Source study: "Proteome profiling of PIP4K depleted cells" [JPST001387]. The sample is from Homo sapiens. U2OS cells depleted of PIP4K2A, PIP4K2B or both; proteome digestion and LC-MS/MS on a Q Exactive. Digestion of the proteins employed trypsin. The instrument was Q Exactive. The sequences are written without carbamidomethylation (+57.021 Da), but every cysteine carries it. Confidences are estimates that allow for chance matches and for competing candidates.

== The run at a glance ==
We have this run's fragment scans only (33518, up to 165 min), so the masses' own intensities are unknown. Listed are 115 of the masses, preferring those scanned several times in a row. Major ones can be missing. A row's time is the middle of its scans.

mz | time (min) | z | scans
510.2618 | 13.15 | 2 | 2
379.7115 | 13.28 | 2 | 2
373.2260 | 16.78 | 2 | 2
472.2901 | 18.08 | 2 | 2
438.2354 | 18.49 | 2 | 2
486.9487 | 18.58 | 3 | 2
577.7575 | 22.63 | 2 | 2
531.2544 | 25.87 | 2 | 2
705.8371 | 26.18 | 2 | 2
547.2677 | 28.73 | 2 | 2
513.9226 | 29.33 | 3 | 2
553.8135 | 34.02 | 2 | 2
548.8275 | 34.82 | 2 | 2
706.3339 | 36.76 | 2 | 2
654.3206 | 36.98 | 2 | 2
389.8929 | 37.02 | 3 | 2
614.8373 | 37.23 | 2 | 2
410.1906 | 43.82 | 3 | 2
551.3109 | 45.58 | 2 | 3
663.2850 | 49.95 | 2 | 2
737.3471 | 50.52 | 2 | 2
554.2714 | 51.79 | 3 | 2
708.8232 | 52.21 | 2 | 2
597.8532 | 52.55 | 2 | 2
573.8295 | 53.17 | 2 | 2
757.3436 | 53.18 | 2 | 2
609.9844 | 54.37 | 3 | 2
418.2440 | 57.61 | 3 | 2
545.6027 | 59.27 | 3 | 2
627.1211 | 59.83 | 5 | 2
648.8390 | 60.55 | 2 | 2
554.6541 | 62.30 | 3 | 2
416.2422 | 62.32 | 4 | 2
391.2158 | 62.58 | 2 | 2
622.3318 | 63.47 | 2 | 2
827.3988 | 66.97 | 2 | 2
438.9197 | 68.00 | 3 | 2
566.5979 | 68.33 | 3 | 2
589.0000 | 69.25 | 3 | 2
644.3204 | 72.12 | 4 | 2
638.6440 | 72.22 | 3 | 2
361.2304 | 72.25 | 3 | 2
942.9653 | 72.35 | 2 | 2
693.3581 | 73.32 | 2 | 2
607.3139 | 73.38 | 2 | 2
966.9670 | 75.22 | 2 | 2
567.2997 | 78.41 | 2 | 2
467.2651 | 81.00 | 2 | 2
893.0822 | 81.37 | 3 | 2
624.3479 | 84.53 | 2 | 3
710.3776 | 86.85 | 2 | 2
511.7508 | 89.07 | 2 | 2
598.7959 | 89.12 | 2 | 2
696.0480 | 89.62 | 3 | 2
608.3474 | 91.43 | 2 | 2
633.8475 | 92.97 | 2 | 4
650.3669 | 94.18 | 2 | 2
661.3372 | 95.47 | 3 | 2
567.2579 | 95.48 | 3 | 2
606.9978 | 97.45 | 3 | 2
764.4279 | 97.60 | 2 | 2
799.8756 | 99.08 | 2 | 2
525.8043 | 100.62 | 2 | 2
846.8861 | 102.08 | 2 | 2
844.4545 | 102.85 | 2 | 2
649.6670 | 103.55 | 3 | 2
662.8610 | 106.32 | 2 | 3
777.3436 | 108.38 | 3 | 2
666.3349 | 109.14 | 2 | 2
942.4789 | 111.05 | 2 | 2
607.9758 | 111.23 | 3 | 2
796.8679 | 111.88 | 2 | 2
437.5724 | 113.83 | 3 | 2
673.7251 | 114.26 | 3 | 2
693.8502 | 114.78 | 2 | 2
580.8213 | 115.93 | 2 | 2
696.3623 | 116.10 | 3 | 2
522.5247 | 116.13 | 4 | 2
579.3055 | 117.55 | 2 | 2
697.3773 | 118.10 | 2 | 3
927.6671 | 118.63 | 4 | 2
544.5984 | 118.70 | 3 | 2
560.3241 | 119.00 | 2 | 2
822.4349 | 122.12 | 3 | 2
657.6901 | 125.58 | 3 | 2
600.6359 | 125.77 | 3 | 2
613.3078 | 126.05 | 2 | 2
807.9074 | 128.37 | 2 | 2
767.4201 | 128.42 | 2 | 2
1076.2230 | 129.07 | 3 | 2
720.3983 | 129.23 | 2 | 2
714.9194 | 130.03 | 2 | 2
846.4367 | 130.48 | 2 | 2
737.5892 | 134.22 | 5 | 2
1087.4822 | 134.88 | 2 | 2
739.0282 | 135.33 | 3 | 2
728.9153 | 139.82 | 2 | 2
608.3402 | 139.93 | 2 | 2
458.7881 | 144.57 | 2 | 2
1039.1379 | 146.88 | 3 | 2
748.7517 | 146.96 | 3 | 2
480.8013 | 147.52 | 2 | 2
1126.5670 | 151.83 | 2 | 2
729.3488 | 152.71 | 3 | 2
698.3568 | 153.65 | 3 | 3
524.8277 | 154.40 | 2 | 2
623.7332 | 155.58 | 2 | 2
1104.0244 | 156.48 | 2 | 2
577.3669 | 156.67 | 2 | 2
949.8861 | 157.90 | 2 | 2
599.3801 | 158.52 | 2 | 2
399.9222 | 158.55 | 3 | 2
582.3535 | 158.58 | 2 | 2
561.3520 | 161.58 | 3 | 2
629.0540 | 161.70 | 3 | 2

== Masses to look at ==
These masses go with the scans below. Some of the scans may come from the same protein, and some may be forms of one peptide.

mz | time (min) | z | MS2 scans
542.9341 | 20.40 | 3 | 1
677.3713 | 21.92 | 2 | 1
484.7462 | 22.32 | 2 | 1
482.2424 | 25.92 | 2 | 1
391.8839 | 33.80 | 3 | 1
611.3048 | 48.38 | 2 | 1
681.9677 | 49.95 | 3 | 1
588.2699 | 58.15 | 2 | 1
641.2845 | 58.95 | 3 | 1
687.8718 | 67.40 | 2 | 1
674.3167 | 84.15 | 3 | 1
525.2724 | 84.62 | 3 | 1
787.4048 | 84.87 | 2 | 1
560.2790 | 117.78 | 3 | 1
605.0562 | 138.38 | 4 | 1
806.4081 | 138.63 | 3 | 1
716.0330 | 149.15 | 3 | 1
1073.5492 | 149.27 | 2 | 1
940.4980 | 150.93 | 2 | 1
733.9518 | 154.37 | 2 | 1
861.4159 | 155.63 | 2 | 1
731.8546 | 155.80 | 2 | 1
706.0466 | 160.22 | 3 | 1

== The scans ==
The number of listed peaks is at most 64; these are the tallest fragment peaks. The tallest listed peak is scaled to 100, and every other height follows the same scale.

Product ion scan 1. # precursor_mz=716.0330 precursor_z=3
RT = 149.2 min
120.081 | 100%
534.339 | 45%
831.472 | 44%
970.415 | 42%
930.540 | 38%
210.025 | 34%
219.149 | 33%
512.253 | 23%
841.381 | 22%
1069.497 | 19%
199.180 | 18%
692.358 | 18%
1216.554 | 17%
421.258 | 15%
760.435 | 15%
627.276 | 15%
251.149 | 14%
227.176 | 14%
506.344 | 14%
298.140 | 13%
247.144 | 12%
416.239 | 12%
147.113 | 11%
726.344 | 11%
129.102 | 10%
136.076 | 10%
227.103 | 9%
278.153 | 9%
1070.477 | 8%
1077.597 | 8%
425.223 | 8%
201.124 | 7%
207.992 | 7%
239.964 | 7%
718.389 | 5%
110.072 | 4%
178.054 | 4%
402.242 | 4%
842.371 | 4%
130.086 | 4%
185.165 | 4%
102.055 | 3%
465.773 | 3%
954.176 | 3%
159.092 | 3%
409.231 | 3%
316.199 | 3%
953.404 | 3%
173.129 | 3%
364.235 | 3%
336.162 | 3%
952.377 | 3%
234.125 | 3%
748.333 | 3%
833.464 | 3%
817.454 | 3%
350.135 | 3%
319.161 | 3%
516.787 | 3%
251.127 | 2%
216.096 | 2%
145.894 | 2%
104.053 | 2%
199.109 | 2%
Rank 1: LHLGIPEAVFVEDVDSFMK, probability 0.99
Explained peaks: immonium F 120.081 | b5 534.339 | b8 831.472 | y8 970.415 | b9 930.540 | internal VF-CO 219.149 | y4 512.253 | y7 841.381 | y9 1069.497 | y10 1216.554 | b4 421.258 | b7 760.435 | y5 627.276 | b2 251.149 | a5 506.344 | internal PEA 298.140 | internal VF 247.144 | b8 2+ 416.239 | y1 147.113 | y6 726.344 | y1-H2O 129.102 | internal PE 227.103 | y2 278.153 | b10 1077.597 | y3 425.223 | immonium H 110.072 | y1-NH3 130.086 | immonium E 102.055 | b9 2+ 465.773 | b6 2+ 316.199 | y8-NH3 953.404 | b3 364.235 | internal DSF 350.135 | immonium M 104.053 | internal PE-CO 199.109

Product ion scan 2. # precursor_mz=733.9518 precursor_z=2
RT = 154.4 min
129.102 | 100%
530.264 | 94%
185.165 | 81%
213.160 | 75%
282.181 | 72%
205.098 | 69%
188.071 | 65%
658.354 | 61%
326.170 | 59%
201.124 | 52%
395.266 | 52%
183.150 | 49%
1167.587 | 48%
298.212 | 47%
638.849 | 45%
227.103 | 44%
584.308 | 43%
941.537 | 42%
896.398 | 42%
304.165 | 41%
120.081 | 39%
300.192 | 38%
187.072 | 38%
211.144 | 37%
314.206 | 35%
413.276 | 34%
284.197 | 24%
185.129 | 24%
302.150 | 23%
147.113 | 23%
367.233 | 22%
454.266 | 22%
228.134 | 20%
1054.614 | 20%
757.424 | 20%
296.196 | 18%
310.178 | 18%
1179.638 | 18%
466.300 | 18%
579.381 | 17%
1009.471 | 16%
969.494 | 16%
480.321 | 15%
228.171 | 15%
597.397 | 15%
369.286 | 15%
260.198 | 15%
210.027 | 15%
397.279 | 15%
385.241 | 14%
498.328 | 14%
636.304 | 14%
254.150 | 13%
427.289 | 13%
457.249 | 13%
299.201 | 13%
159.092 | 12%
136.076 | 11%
Rank 1: VLSLLALVKPEVW, probability 0.99
Explained peaks: y4 530.264 | a2 185.165 | b2 213.160 | b3-H2O 282.181 | y1 205.098 | y5 658.354 | internal PEV 326.170 | b4-H2O 395.266 | internal LLA 298.212 | y8 941.537 | y2 304.165 | b3 300.192 | internal LSL 314.206 | b4 413.276 | internal ALV 284.197 | internal VKPE 454.266 | y9 1054.614 | y6 757.424 | internal LSL-H2O 296.196 | b6-H2O 579.381 | b6 597.397 | internal LALV 397.279 | internal SLLA 385.241 | internal LSLL 427.289 | immonium W 159.092

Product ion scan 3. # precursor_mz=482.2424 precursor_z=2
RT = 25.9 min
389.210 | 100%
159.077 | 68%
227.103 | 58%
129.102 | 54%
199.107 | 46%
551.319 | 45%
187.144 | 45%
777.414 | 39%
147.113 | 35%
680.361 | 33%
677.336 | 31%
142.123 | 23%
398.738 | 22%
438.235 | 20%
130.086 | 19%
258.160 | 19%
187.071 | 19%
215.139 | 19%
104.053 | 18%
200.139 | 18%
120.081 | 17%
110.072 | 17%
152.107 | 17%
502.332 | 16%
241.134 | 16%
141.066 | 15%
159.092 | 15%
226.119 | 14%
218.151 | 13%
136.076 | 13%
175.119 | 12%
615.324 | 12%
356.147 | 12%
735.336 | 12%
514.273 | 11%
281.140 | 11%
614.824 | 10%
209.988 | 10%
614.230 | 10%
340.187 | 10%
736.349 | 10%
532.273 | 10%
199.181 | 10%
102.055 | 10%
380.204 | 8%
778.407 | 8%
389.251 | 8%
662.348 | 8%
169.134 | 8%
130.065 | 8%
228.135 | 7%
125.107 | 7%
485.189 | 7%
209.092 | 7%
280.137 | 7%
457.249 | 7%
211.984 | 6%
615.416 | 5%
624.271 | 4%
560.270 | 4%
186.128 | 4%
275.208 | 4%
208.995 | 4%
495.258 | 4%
Rank 1: DAPELGYAK, probability 0.99
Explained peaks: y7 2+ 389.210 | a2 159.077 | y1-H2O 129.102 | y5 551.319 | y7 777.414 | y1 147.113 | y6 680.361 | y4 438.235 | y1-NH3 130.086 | b2 187.071 | y2-H2O 200.139 | y2 218.151 | immonium Y 136.076 | internal PEL 340.187 | immonium E 102.055 | y7-H2O 2+ 380.204 | y6-H2O 662.348 | internal PELGY 560.270

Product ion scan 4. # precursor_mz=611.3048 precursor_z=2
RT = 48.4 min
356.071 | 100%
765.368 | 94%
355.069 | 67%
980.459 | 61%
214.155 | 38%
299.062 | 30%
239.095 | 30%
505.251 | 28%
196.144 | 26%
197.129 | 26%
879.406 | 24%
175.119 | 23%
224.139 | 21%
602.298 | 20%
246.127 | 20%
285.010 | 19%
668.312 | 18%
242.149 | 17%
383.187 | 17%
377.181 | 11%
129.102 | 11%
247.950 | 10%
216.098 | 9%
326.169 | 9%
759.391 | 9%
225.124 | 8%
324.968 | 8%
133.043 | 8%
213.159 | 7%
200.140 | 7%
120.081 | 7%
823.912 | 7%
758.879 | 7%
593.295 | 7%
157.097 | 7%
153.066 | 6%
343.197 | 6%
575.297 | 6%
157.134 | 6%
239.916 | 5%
Rank 1: QLTNPYGSWR, probability 0.99
Explained peaks: y6 765.368 | y8 980.459 | a2 214.155 | y4 505.251 | y7 879.406 | y1 175.119 | b2-H2O 224.139 | parent-H2O 2+ 602.298 | y5 668.312 | b2 242.149 | y6 2+ 383.187 | internal TN 216.098 | b3-NH3 326.169 | b2-NH3 225.124 | b3 343.197

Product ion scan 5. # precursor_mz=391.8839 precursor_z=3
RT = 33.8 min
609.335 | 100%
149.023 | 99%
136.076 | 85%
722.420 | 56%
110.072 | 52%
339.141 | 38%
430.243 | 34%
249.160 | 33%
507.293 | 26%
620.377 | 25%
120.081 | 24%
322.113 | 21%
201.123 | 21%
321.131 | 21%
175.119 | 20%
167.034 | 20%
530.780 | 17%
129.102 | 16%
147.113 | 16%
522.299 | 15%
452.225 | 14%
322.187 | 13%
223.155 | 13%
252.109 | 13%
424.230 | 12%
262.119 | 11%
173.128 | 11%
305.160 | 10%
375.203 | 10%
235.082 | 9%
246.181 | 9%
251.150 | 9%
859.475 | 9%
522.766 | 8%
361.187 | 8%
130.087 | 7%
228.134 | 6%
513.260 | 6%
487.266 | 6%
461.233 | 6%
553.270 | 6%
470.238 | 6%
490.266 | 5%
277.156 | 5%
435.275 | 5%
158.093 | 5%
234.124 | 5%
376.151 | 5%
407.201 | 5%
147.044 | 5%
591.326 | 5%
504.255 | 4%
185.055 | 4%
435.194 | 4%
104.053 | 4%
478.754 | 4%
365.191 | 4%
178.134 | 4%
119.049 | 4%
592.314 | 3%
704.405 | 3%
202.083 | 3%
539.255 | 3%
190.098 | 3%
Rank 1: LSNHISSLFR, probability 0.99
Explained peaks: y5 609.335 | y6 722.420 | immonium H 110.072 | internal SNH 339.141 | y7 2+ 430.243 | immonium F 120.081 | b2 201.123 | internal SNH-H2O 321.131 | y1 175.119 | y9 2+ 530.780 | y4 522.299 | b4 452.225 | y2 322.187 | internal HI-CO 223.155 | internal NH 252.109 | a4 424.230 | a2 173.128 | y2-NH3 305.160 | internal HI 251.150 | y7 859.475 | b7-H2O 2+ 361.187 | y8 2+ 487.266 | y3 435.275 | y1-NH3 158.093 | y5-H2O 591.326 | b4-NH3 435.194 | y8-NH3 2+ 478.754 | internal NHI 365.191 | y5-NH3 592.314 | y6-H2O 704.405 | internal SN 202.083

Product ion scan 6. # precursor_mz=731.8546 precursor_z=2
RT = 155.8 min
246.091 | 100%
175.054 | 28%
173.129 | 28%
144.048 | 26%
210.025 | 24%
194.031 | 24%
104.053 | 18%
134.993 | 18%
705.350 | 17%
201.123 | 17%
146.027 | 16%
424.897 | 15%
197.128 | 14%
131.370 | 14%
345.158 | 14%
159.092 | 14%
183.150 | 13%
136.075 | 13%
Rank 1: [Carbamyl]-MAVQDAVDALMQK, probability 0.40
Explained peaks: b2 246.091 | b1 175.054 | immonium M 104.053 | y6 705.350 | b3 345.158

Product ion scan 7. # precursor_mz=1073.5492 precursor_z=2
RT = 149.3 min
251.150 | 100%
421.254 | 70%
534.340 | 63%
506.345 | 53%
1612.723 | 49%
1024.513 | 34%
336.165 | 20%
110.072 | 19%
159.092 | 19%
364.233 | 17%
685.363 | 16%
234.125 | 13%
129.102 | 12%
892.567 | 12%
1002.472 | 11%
The same neutral mass as scan 1, at another charge and at about the same time. The peaks in common include that scan's b2, b3, b4 and b5.
Rank 1: LHLGIPEAVFVEDVDSFMK, probability 0.60
Explained peaks: b2 251.150 | b4 421.254 | b5 534.340 | a5 506.345 | immonium H 110.072 | b3 364.233 | y1-H2O 129.102

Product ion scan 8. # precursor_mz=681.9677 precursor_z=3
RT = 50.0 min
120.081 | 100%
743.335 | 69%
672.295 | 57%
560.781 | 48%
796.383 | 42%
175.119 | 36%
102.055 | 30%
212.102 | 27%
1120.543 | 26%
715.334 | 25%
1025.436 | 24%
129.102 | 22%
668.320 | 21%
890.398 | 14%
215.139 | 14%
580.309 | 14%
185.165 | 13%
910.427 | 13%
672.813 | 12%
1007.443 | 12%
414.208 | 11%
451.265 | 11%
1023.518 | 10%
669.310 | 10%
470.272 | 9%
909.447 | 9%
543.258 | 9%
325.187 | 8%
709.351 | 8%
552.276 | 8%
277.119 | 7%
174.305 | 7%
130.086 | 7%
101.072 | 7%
Rank 1: RAADEEAFEDNSEEYIR, probability 0.99
Explained peaks: immonium F 120.081 | b7 743.335 | b6 672.295 | y6 796.383 | y1 175.119 | immonium E 102.055 | a7 715.334 | b8 890.398 | y4 580.309 | y7 910.427 | y8-H2O 1007.443 | b4 414.208 | y3 451.265 | y5 709.351 | internal FE 277.119

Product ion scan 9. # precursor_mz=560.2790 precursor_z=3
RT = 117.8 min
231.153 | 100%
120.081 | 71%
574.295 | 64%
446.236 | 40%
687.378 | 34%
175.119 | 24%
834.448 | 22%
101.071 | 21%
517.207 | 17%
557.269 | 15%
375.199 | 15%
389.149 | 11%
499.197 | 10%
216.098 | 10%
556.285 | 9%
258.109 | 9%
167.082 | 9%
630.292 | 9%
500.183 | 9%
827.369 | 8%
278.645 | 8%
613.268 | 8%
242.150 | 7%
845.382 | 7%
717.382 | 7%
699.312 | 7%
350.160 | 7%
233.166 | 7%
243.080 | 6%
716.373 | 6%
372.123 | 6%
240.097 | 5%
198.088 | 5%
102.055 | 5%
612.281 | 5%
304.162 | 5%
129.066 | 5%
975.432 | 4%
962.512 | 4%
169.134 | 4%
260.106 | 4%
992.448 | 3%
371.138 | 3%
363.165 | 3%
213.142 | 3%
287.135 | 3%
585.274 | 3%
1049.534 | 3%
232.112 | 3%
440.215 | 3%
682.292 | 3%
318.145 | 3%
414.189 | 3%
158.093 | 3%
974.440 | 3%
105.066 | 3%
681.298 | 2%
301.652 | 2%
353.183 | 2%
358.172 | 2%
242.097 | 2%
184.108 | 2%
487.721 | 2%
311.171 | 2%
Rank 1: QMEQISQFLQAAER, probability 0.99
Explained peaks: immonium F 120.081 | y5 574.295 | y4 446.236 | y6 687.378 | y1 175.119 | y7 834.448 | a1 101.071 | b4 517.207 | y5-NH3 557.269 | y3 375.199 | b3 389.149 | b4-H2O 499.197 | internal SQ 216.098 | y5-H2O 556.285 | internal EQ 258.109 | b5 630.292 | b4-NH3 500.183 | b7-H2O 827.369 | y5-H2O 2+ 278.645 | b5-NH3 613.268 | internal QI 242.150 | b7 845.382 | b6-H2O 699.312 | b2-NH3 243.080 | b3-NH3 372.123 | internal EQ-H2O 240.097 | internal SQ-H2O 198.088 | immonium E 102.055 | b5-H2O 612.281 | y2 304.162 | b8-NH3 975.432 | y8 962.512 | b2 260.106 | b8 992.448 | b3-H2O 371.138 | internal SQF 363.165 | y2-NH3 287.135 | y9 1049.534 | a2 232.112 | y1-NH3 158.093 | b8-H2O 974.440 | y3-NH3 358.172 | b2-H2O 242.097

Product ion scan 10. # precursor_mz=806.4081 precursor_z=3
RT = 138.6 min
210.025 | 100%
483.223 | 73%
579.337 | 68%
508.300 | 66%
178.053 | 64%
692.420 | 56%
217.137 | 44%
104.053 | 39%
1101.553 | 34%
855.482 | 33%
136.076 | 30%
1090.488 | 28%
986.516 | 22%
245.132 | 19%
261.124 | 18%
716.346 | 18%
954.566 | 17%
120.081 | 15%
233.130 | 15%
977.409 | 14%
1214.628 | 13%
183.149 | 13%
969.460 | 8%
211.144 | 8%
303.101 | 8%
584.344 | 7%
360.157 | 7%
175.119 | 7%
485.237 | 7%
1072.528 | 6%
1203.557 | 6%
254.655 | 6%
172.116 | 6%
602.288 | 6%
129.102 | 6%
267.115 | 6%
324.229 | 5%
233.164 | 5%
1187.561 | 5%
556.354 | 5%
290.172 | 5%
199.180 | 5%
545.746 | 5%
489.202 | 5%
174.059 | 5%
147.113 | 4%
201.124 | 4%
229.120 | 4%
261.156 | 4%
Rank 1: MLDEMKDNLLLDMYLAPHVR, probability 0.99
Explained peaks: y5 579.337 | y4 508.300 | y6 692.420 | a2 217.137 | immonium M 104.053 | y9 1101.553 | y7 855.482 | immonium Y 136.076 | b9 1090.488 | y8 986.516 | b2 245.132 | b12 2+ 716.346 | b8 977.409 | y10 1214.628 | b3 360.157 | y1 175.119 | b18 2+ 1072.528 | b10 1203.557 | y4 2+ 254.655 | b10 2+ 602.288 | y5 2+ 290.172 | b9 2+ 545.746 | b4 489.202 | internal LD-CO 201.124 | internal LD 229.120

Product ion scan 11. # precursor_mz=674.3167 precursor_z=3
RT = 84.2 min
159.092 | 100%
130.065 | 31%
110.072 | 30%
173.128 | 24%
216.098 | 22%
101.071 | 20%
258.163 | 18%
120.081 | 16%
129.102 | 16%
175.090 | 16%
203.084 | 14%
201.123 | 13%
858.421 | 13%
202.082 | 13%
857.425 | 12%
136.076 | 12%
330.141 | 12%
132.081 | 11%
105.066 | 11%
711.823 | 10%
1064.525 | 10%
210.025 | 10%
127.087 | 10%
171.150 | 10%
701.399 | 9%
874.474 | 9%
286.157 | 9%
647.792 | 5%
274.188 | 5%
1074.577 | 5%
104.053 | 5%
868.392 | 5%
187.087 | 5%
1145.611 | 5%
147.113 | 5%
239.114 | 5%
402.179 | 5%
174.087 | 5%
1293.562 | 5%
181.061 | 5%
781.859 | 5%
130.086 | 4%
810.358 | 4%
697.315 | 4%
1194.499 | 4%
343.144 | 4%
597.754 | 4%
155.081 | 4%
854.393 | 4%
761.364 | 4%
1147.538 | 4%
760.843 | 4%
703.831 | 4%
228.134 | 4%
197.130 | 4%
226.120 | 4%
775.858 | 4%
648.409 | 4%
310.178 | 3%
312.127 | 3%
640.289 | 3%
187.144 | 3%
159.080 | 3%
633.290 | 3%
Rank 1: unknown

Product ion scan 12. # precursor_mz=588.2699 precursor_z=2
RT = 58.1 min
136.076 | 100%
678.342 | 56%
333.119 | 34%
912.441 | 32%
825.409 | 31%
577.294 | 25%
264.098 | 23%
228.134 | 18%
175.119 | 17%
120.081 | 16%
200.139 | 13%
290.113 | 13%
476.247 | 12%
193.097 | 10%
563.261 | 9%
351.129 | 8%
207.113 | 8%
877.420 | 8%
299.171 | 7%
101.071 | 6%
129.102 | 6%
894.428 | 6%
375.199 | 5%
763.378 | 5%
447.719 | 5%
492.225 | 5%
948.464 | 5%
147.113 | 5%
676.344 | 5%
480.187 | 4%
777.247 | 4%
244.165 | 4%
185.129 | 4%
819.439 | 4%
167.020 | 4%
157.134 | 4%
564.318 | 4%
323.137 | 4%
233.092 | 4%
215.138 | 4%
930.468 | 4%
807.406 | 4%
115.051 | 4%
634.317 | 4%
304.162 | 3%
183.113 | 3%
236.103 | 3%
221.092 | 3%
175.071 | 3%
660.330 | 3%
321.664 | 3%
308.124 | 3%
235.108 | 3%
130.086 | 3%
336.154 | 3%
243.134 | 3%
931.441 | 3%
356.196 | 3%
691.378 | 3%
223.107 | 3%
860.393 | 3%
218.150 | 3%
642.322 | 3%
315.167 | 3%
Rank 1: [Carbamyl]-GYSFTTTAER, probability 0.80
Explained peaks: immonium Y 136.076 | y6 678.342 | b3-H2O 333.119 | y8 912.441 | y7 825.409 | y5 577.294 | b2 264.098 | y1 175.119 | immonium F 120.081 | y4 476.247 | b3 351.129 | internal SF-CO 207.113 | y8-H2O 894.428 | y3 375.199 | y8-H2O 2+ 447.719 | b4-H2O 480.187 | a3 323.137 | y7-H2O 807.406 | y2 304.162 | a2 236.103 | y6-H2O 660.330 | internal SF 235.108 | internal SFT 336.154

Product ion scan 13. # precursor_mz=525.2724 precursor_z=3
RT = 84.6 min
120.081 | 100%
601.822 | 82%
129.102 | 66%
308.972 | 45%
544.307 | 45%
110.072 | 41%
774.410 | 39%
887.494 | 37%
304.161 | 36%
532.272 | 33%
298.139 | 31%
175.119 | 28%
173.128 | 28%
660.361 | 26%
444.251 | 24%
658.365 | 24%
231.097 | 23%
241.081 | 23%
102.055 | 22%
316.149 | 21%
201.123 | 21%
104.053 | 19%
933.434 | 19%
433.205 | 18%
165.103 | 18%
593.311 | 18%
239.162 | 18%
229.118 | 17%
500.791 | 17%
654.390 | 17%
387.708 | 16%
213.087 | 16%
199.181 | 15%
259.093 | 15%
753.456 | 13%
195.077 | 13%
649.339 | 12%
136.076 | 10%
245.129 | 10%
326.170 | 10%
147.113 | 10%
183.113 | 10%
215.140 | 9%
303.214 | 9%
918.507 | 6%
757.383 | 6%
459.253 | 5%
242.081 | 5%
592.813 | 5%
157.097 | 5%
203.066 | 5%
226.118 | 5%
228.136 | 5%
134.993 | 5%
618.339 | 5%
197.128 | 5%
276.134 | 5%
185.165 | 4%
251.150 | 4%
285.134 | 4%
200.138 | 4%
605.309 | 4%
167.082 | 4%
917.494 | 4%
Rank 1: EEIDSILNKVEER, probability 0.99
Explained peaks: y10 2+ 601.822 | y9 2+ 544.307 | y6 774.410 | y7 887.494 | y2 304.161 | y4 532.272 | internal IDS-H2O 298.139 | y1 175.119 | internal SI-CO 173.128 | y5 660.361 | y7 2+ 444.251 | y11 2+ 658.365 | a2 231.097 | b2-H2O 241.081 | a1 102.055 | internal IDS 316.149 | internal SI 201.123 | y3 433.205 | y10-NH3 2+ 593.311 | internal ID 229.118 | y8 2+ 500.791 | y6 2+ 387.708 | b2 259.093 | internal SI-H2O 183.113 | y6-NH3 757.383 | y10-H2O 2+ 592.813 | internal DS 203.066 | internal LN 228.136 | internal LN-CO 200.138

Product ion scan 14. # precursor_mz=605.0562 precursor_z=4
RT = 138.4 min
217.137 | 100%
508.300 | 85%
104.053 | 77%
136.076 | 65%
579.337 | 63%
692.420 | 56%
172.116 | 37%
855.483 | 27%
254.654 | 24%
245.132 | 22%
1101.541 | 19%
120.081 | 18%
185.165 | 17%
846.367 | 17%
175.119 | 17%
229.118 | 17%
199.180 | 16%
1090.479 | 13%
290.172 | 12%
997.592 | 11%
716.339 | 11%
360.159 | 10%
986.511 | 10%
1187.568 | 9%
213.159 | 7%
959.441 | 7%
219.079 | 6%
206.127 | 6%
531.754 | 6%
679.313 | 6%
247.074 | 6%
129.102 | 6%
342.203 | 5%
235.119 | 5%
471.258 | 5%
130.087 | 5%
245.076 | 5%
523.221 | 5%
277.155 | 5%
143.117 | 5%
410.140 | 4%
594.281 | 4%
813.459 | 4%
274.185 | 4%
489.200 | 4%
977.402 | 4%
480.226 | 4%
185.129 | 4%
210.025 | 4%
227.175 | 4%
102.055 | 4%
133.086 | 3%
Same neutral mass as scan 10, in a different charge state and at about the same time. Recurring here: scan 10's y4, y4 2+, y5, y5 2+, y6, y7, y8 and y9.
Rank 1: MLDEMKDNLLLDMYLAPHVR, probability 0.99
Explained peaks: a2 217.137 | y4 508.300 | immonium M 104.053 | immonium Y 136.076 | y5 579.337 | y6 692.420 | y7 855.483 | y4 2+ 254.654 | b2 245.132 | y9 1101.541 | y1 175.119 | internal LD 229.118 | internal LL-CO 199.180 | b9 1090.479 | y5 2+ 290.172 | b12 2+ 716.339 | b3 360.159 | y8 986.511 | internal DM-CO 219.079 | y3 2+ 206.127 | internal DM 247.074 | internal LLD 342.203 | internal PH 235.119 | internal KDNL 471.258 | internal DE 245.076 | internal LDMY 523.221 | internal YL 277.155 | internal DMY 410.140 | y2 274.185 | b4 489.200 | b8 977.402 | internal LA 185.129 | internal LL 227.175 | immonium E 102.055

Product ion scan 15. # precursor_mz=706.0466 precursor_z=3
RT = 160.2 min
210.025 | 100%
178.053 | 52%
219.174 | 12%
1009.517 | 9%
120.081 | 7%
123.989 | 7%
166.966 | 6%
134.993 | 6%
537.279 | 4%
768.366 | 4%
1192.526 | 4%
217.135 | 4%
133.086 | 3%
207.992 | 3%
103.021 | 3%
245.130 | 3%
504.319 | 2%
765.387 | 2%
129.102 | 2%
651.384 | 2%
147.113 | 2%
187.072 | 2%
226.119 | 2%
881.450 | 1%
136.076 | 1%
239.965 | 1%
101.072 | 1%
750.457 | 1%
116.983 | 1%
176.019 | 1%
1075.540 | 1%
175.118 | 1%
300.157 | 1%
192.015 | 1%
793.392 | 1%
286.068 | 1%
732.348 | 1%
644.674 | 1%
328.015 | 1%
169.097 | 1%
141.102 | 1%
Rank 1: TPQGPGMVLLLPFIDSFQR, probability 0.90
Explained peaks: y8 1009.517 | immonium F 120.081 | y4 537.279 | b8 768.366 | y6 765.387 | b9 881.450 | immonium Q 101.072 | y1 175.118

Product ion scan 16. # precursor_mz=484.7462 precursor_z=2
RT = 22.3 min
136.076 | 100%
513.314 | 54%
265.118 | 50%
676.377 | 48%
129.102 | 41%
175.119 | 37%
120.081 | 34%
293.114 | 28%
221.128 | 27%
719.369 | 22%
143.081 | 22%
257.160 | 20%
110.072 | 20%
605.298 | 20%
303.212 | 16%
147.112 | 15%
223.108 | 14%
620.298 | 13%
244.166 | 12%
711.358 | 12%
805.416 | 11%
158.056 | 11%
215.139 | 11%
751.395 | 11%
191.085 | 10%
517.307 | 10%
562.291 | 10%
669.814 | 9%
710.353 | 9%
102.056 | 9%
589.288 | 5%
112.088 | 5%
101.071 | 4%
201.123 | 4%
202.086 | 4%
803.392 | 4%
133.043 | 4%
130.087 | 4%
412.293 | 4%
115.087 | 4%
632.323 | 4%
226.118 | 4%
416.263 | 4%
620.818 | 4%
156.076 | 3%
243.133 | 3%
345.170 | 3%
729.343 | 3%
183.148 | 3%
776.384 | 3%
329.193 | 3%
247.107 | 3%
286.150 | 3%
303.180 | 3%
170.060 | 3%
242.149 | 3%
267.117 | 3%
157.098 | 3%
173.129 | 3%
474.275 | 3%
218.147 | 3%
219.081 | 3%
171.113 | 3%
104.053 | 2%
Rank 1: YEYPIQR, probability 0.99
Explained peaks: immonium Y 136.076 | y4 513.314 | a2 265.118 | y5 676.377 | y1 175.119 | b2 293.114 | y4 2+ 257.160 | y6 805.416 | immonium E 102.056 | immonium R-NH3 112.088 | immonium Q 101.071 | y3 416.263 | y2-NH3 286.150 | y2 303.180 | internal IQ 242.149

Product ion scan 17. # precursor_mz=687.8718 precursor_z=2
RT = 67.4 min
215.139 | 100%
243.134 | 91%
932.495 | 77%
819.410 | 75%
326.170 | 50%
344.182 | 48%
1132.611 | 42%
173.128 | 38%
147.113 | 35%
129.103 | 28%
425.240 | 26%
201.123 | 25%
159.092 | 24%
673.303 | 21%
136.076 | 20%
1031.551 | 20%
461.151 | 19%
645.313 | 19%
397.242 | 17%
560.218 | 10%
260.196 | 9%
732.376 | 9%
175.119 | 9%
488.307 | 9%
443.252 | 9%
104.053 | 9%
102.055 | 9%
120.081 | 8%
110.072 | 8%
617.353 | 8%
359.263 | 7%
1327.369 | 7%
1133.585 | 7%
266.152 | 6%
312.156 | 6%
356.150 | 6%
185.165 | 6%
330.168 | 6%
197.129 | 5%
Rank 1: IETVISDEEVIK, probability 0.99
Explained peaks: a2 215.139 | b2 243.134 | y8 932.495 | y7 819.410 | b3-H2O 326.170 | b3 344.182 | y10 1132.611 | internal TV-CO 173.128 | y1 147.113 | y1-H2O 129.103 | b4-H2O 425.240 | internal TV 201.123 | y9 1031.551 | internal SDEE 461.151 | y2 260.196 | y6 732.376 | y4 488.307 | b4 443.252 | immonium E 102.055 | y5 617.353 | y3 359.263 | internal ETV-H2O 312.156 | internal ETV 330.168

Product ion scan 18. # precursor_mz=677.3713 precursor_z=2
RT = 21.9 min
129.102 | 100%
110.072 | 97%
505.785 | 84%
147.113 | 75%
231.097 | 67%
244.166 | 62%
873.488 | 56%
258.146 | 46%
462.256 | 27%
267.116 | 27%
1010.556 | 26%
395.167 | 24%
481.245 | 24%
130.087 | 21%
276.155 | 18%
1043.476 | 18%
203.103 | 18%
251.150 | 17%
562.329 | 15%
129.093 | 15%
Rank 1: TELHGQLISVEK, probability 0.99
Explained peaks: y1-H2O 129.102 | immonium H 110.072 | y9 2+ 505.785 | y1 147.113 | b2 231.097 | y8 873.488 | y2-H2O 258.146 | y4 462.256 | y9 1010.556 | b4 481.245 | y1-NH3 130.087 | y2 276.155 | a2 203.103 | internal LH 251.150 | y10 2+ 562.329

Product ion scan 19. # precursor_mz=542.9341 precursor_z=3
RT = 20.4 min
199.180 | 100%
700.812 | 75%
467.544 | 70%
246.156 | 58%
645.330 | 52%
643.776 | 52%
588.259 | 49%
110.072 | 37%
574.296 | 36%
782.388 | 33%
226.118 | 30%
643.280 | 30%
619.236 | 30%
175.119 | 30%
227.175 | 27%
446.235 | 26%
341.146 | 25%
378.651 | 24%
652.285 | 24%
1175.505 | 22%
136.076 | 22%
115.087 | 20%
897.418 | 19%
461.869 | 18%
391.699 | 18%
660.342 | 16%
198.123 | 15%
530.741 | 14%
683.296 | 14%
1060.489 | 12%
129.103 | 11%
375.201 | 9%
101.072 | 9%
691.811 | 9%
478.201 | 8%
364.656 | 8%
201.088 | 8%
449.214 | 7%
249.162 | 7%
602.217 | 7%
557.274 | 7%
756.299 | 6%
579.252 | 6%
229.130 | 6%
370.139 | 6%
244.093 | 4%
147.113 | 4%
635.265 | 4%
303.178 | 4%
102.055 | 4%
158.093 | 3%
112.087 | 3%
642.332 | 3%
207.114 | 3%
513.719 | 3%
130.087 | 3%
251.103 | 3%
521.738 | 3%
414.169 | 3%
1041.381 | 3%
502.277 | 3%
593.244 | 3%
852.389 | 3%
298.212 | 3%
Rank 1: ILPQDYDHAQAEAR, probability 0.99
Explained peaks: a2 199.180 | y12 2+ 700.812 | y12 3+ 467.544 | y2 246.156 | y6 645.330 | y11-NH3 2+ 643.776 | y10 2+ 588.259 | immonium H 110.072 | y5 574.296 | y7 782.388 | internal PQ 226.118 | y11-H2O 2+ 643.280 | internal PQDYD 619.236 | y1 175.119 | b2 227.175 | y4 446.235 | internal PQD 341.146 | y11 2+ 652.285 | y10 1175.505 | immonium Y 136.076 | y8 897.418 | y7 2+ 391.699 | internal PQ-CO 198.123 | y9 2+ 530.741 | y9 1060.489 | y3 375.201 | immonium Q 101.072 | y12-H2O 2+ 691.811 | internal AE 201.088 | y8 2+ 449.214 | y5-NH3 557.274 | internal PQDYDH 756.299 | y10-H2O 2+ 579.252 | y2-NH3 229.130 | internal QD 244.093 | immonium E 102.055 | y1-NH3 158.093 | immonium R-NH3 112.087 | y9-H2O 2+ 521.738

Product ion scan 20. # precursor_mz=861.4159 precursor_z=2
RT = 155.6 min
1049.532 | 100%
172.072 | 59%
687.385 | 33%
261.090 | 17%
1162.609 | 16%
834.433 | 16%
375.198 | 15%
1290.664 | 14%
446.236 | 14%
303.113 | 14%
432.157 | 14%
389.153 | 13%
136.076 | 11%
Against scan 9, this peptide measures about 43.00 Da heavier. The peaks in common include that scan's y3, y4, y6, y7 and y9. Moved by the same mass: scan 9's b2 to 303.113, b3 to 432.157.
Rank 1: [Carbamyl]-QMEQISQFLQAAER, probability 0.90
Explained peaks: y9 1049.532 | b1 172.072 | y6 687.385 | internal ME 261.090 | y10 1162.609 | y7 834.433 | y3 375.198 | y11 1290.664 | y4 446.236 | b2 303.113 | b3 432.157

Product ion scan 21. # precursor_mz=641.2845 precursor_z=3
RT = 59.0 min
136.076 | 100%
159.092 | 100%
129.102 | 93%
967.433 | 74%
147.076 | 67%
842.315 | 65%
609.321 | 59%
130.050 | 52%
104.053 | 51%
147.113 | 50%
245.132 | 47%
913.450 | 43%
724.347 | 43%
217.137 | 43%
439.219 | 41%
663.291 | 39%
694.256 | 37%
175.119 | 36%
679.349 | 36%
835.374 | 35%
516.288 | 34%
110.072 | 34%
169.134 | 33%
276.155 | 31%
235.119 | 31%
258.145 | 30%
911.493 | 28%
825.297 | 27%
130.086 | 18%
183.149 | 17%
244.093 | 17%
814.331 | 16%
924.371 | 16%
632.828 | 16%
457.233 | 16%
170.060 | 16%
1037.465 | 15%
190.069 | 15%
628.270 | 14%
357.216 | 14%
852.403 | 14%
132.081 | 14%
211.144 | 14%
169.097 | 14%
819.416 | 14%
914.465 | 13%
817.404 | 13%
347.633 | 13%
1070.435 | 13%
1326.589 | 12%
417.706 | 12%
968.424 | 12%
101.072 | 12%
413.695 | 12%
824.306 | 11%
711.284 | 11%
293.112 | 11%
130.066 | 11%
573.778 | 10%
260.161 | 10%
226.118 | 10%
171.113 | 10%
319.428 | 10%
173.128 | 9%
Rank 1: WNGHTDMIDQDGLYEK, probability 0.99
Explained peaks: immonium Y 136.076 | immonium W 159.092 | y1-H2O 129.102 | y8 967.433 | b7 842.315 | y5 609.321 | immonium M 104.053 | y1 147.113 | internal MI 245.132 | y6 724.347 | internal MI-CO 217.137 | y3 439.219 | b6-NH3 694.256 | y7-NH3 835.374 | immonium H 110.072 | y2 276.155 | y2-H2O 258.145 | b7-NH3 825.297 | y1-NH3 130.086 | internal DQ 244.093 | a7 814.331 | y7 852.403 | b6-NH3 2+ 347.633 | b9 1070.435 | y11 1326.589 | y7-H2O 2+ 417.706 | immonium Q 101.072 | b7-H2O 824.306 | b6 711.284 | internal YE 293.112 | y2-NH3 2+ 130.066 | internal GL 171.113

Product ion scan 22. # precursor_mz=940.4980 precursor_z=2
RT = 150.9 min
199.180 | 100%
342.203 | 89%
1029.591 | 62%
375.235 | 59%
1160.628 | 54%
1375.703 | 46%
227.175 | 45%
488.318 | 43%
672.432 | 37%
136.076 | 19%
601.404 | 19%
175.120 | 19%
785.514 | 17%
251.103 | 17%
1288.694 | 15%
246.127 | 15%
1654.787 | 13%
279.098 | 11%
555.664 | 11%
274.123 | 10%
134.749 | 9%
Rank 1: IIDYSQMDELALLSLR, probability 0.99
Explained peaks: a2 199.180 | b3 342.203 | y9 1029.591 | y3 375.235 | y10 1160.628 | y12 1375.703 | b2 227.175 | y4 488.318 | y6 672.432 | immonium Y 136.076 | y5 601.404 | y1 175.120 | y7 785.514 | internal YS 251.103 | y11 1288.694 | internal DY 279.098

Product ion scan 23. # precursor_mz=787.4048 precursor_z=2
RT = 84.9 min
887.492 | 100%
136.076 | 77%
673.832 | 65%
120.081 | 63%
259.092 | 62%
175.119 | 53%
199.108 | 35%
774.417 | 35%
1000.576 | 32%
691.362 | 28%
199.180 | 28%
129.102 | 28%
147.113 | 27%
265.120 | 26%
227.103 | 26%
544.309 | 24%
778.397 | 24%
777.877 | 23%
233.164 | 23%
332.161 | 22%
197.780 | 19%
Same neutral mass as scan 13, at another charge and at about the same time. Shared peaks include scan 13's b2, y1, y7 and y9 2+.
Rank 1: EEIDSILNKVEER, probability 0.99
Explained peaks: y7 887.492 | b2 259.092 | y1 175.119 | y8 1000.576 | y9 2+ 544.309 | parent-H2O 2+ 778.397

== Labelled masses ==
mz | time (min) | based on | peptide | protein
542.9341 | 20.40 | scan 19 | ILPQDYDHAQAEAR | RCN1
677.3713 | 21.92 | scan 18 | TELHGQLISVEK | SLTM
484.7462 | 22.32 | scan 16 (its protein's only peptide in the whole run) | YEYPIQR | DNAAF10 (rests on one peptide)
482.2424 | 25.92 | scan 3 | DAPELGYAK | NPLOC4
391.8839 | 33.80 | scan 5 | LSNHISSLFR | G6PD
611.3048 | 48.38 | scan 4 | QLTNPYGSWR | MRPL45
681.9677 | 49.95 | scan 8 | RAADEEAFEDNSEEYIR | CSE1L
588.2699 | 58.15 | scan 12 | [Carbamyl]-GYSFTTTAER (uncertain) | ACTG1 (or a close relative), if the peptide is right
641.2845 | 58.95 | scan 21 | WNGHTDMIDQDGLYEK | PCYOX1
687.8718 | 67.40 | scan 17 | IETVISDEEVIK | NOL11
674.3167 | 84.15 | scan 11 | not assigned | -
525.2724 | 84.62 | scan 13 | EEIDSILNKVEER | SMS
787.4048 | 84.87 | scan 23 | EEIDSILNKVEER | SMS
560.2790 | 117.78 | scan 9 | QMEQISQFLQAAER | TAGLN2
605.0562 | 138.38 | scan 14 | MLDEMKDNLLLDMYLAPHVR | GPS1
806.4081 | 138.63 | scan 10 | MLDEMKDNLLLDMYLAPHVR | GPS1
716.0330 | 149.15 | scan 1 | LHLGIPEAVFVEDVDSFMK | VBP1
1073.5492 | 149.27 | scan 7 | LHLGIPEAVFVEDVDSFMK (uncertain) | VBP1, if the peptide is right
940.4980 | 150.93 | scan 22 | IIDYSQMDELALLSLR | PDCD11
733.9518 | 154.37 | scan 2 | VLSLLALVKPEVW | PSME2
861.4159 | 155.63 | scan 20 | [Carbamyl]-QMEQISQFLQAAER | TAGLN2
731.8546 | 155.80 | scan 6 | [Carbamyl]-MAVQDAVDALMQK (only a guess) | RANGAP1, if the peptide is right
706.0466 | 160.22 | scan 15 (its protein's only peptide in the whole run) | TPQGPGMVLLLPFIDSFQR | STOML1 (rests on one peptide)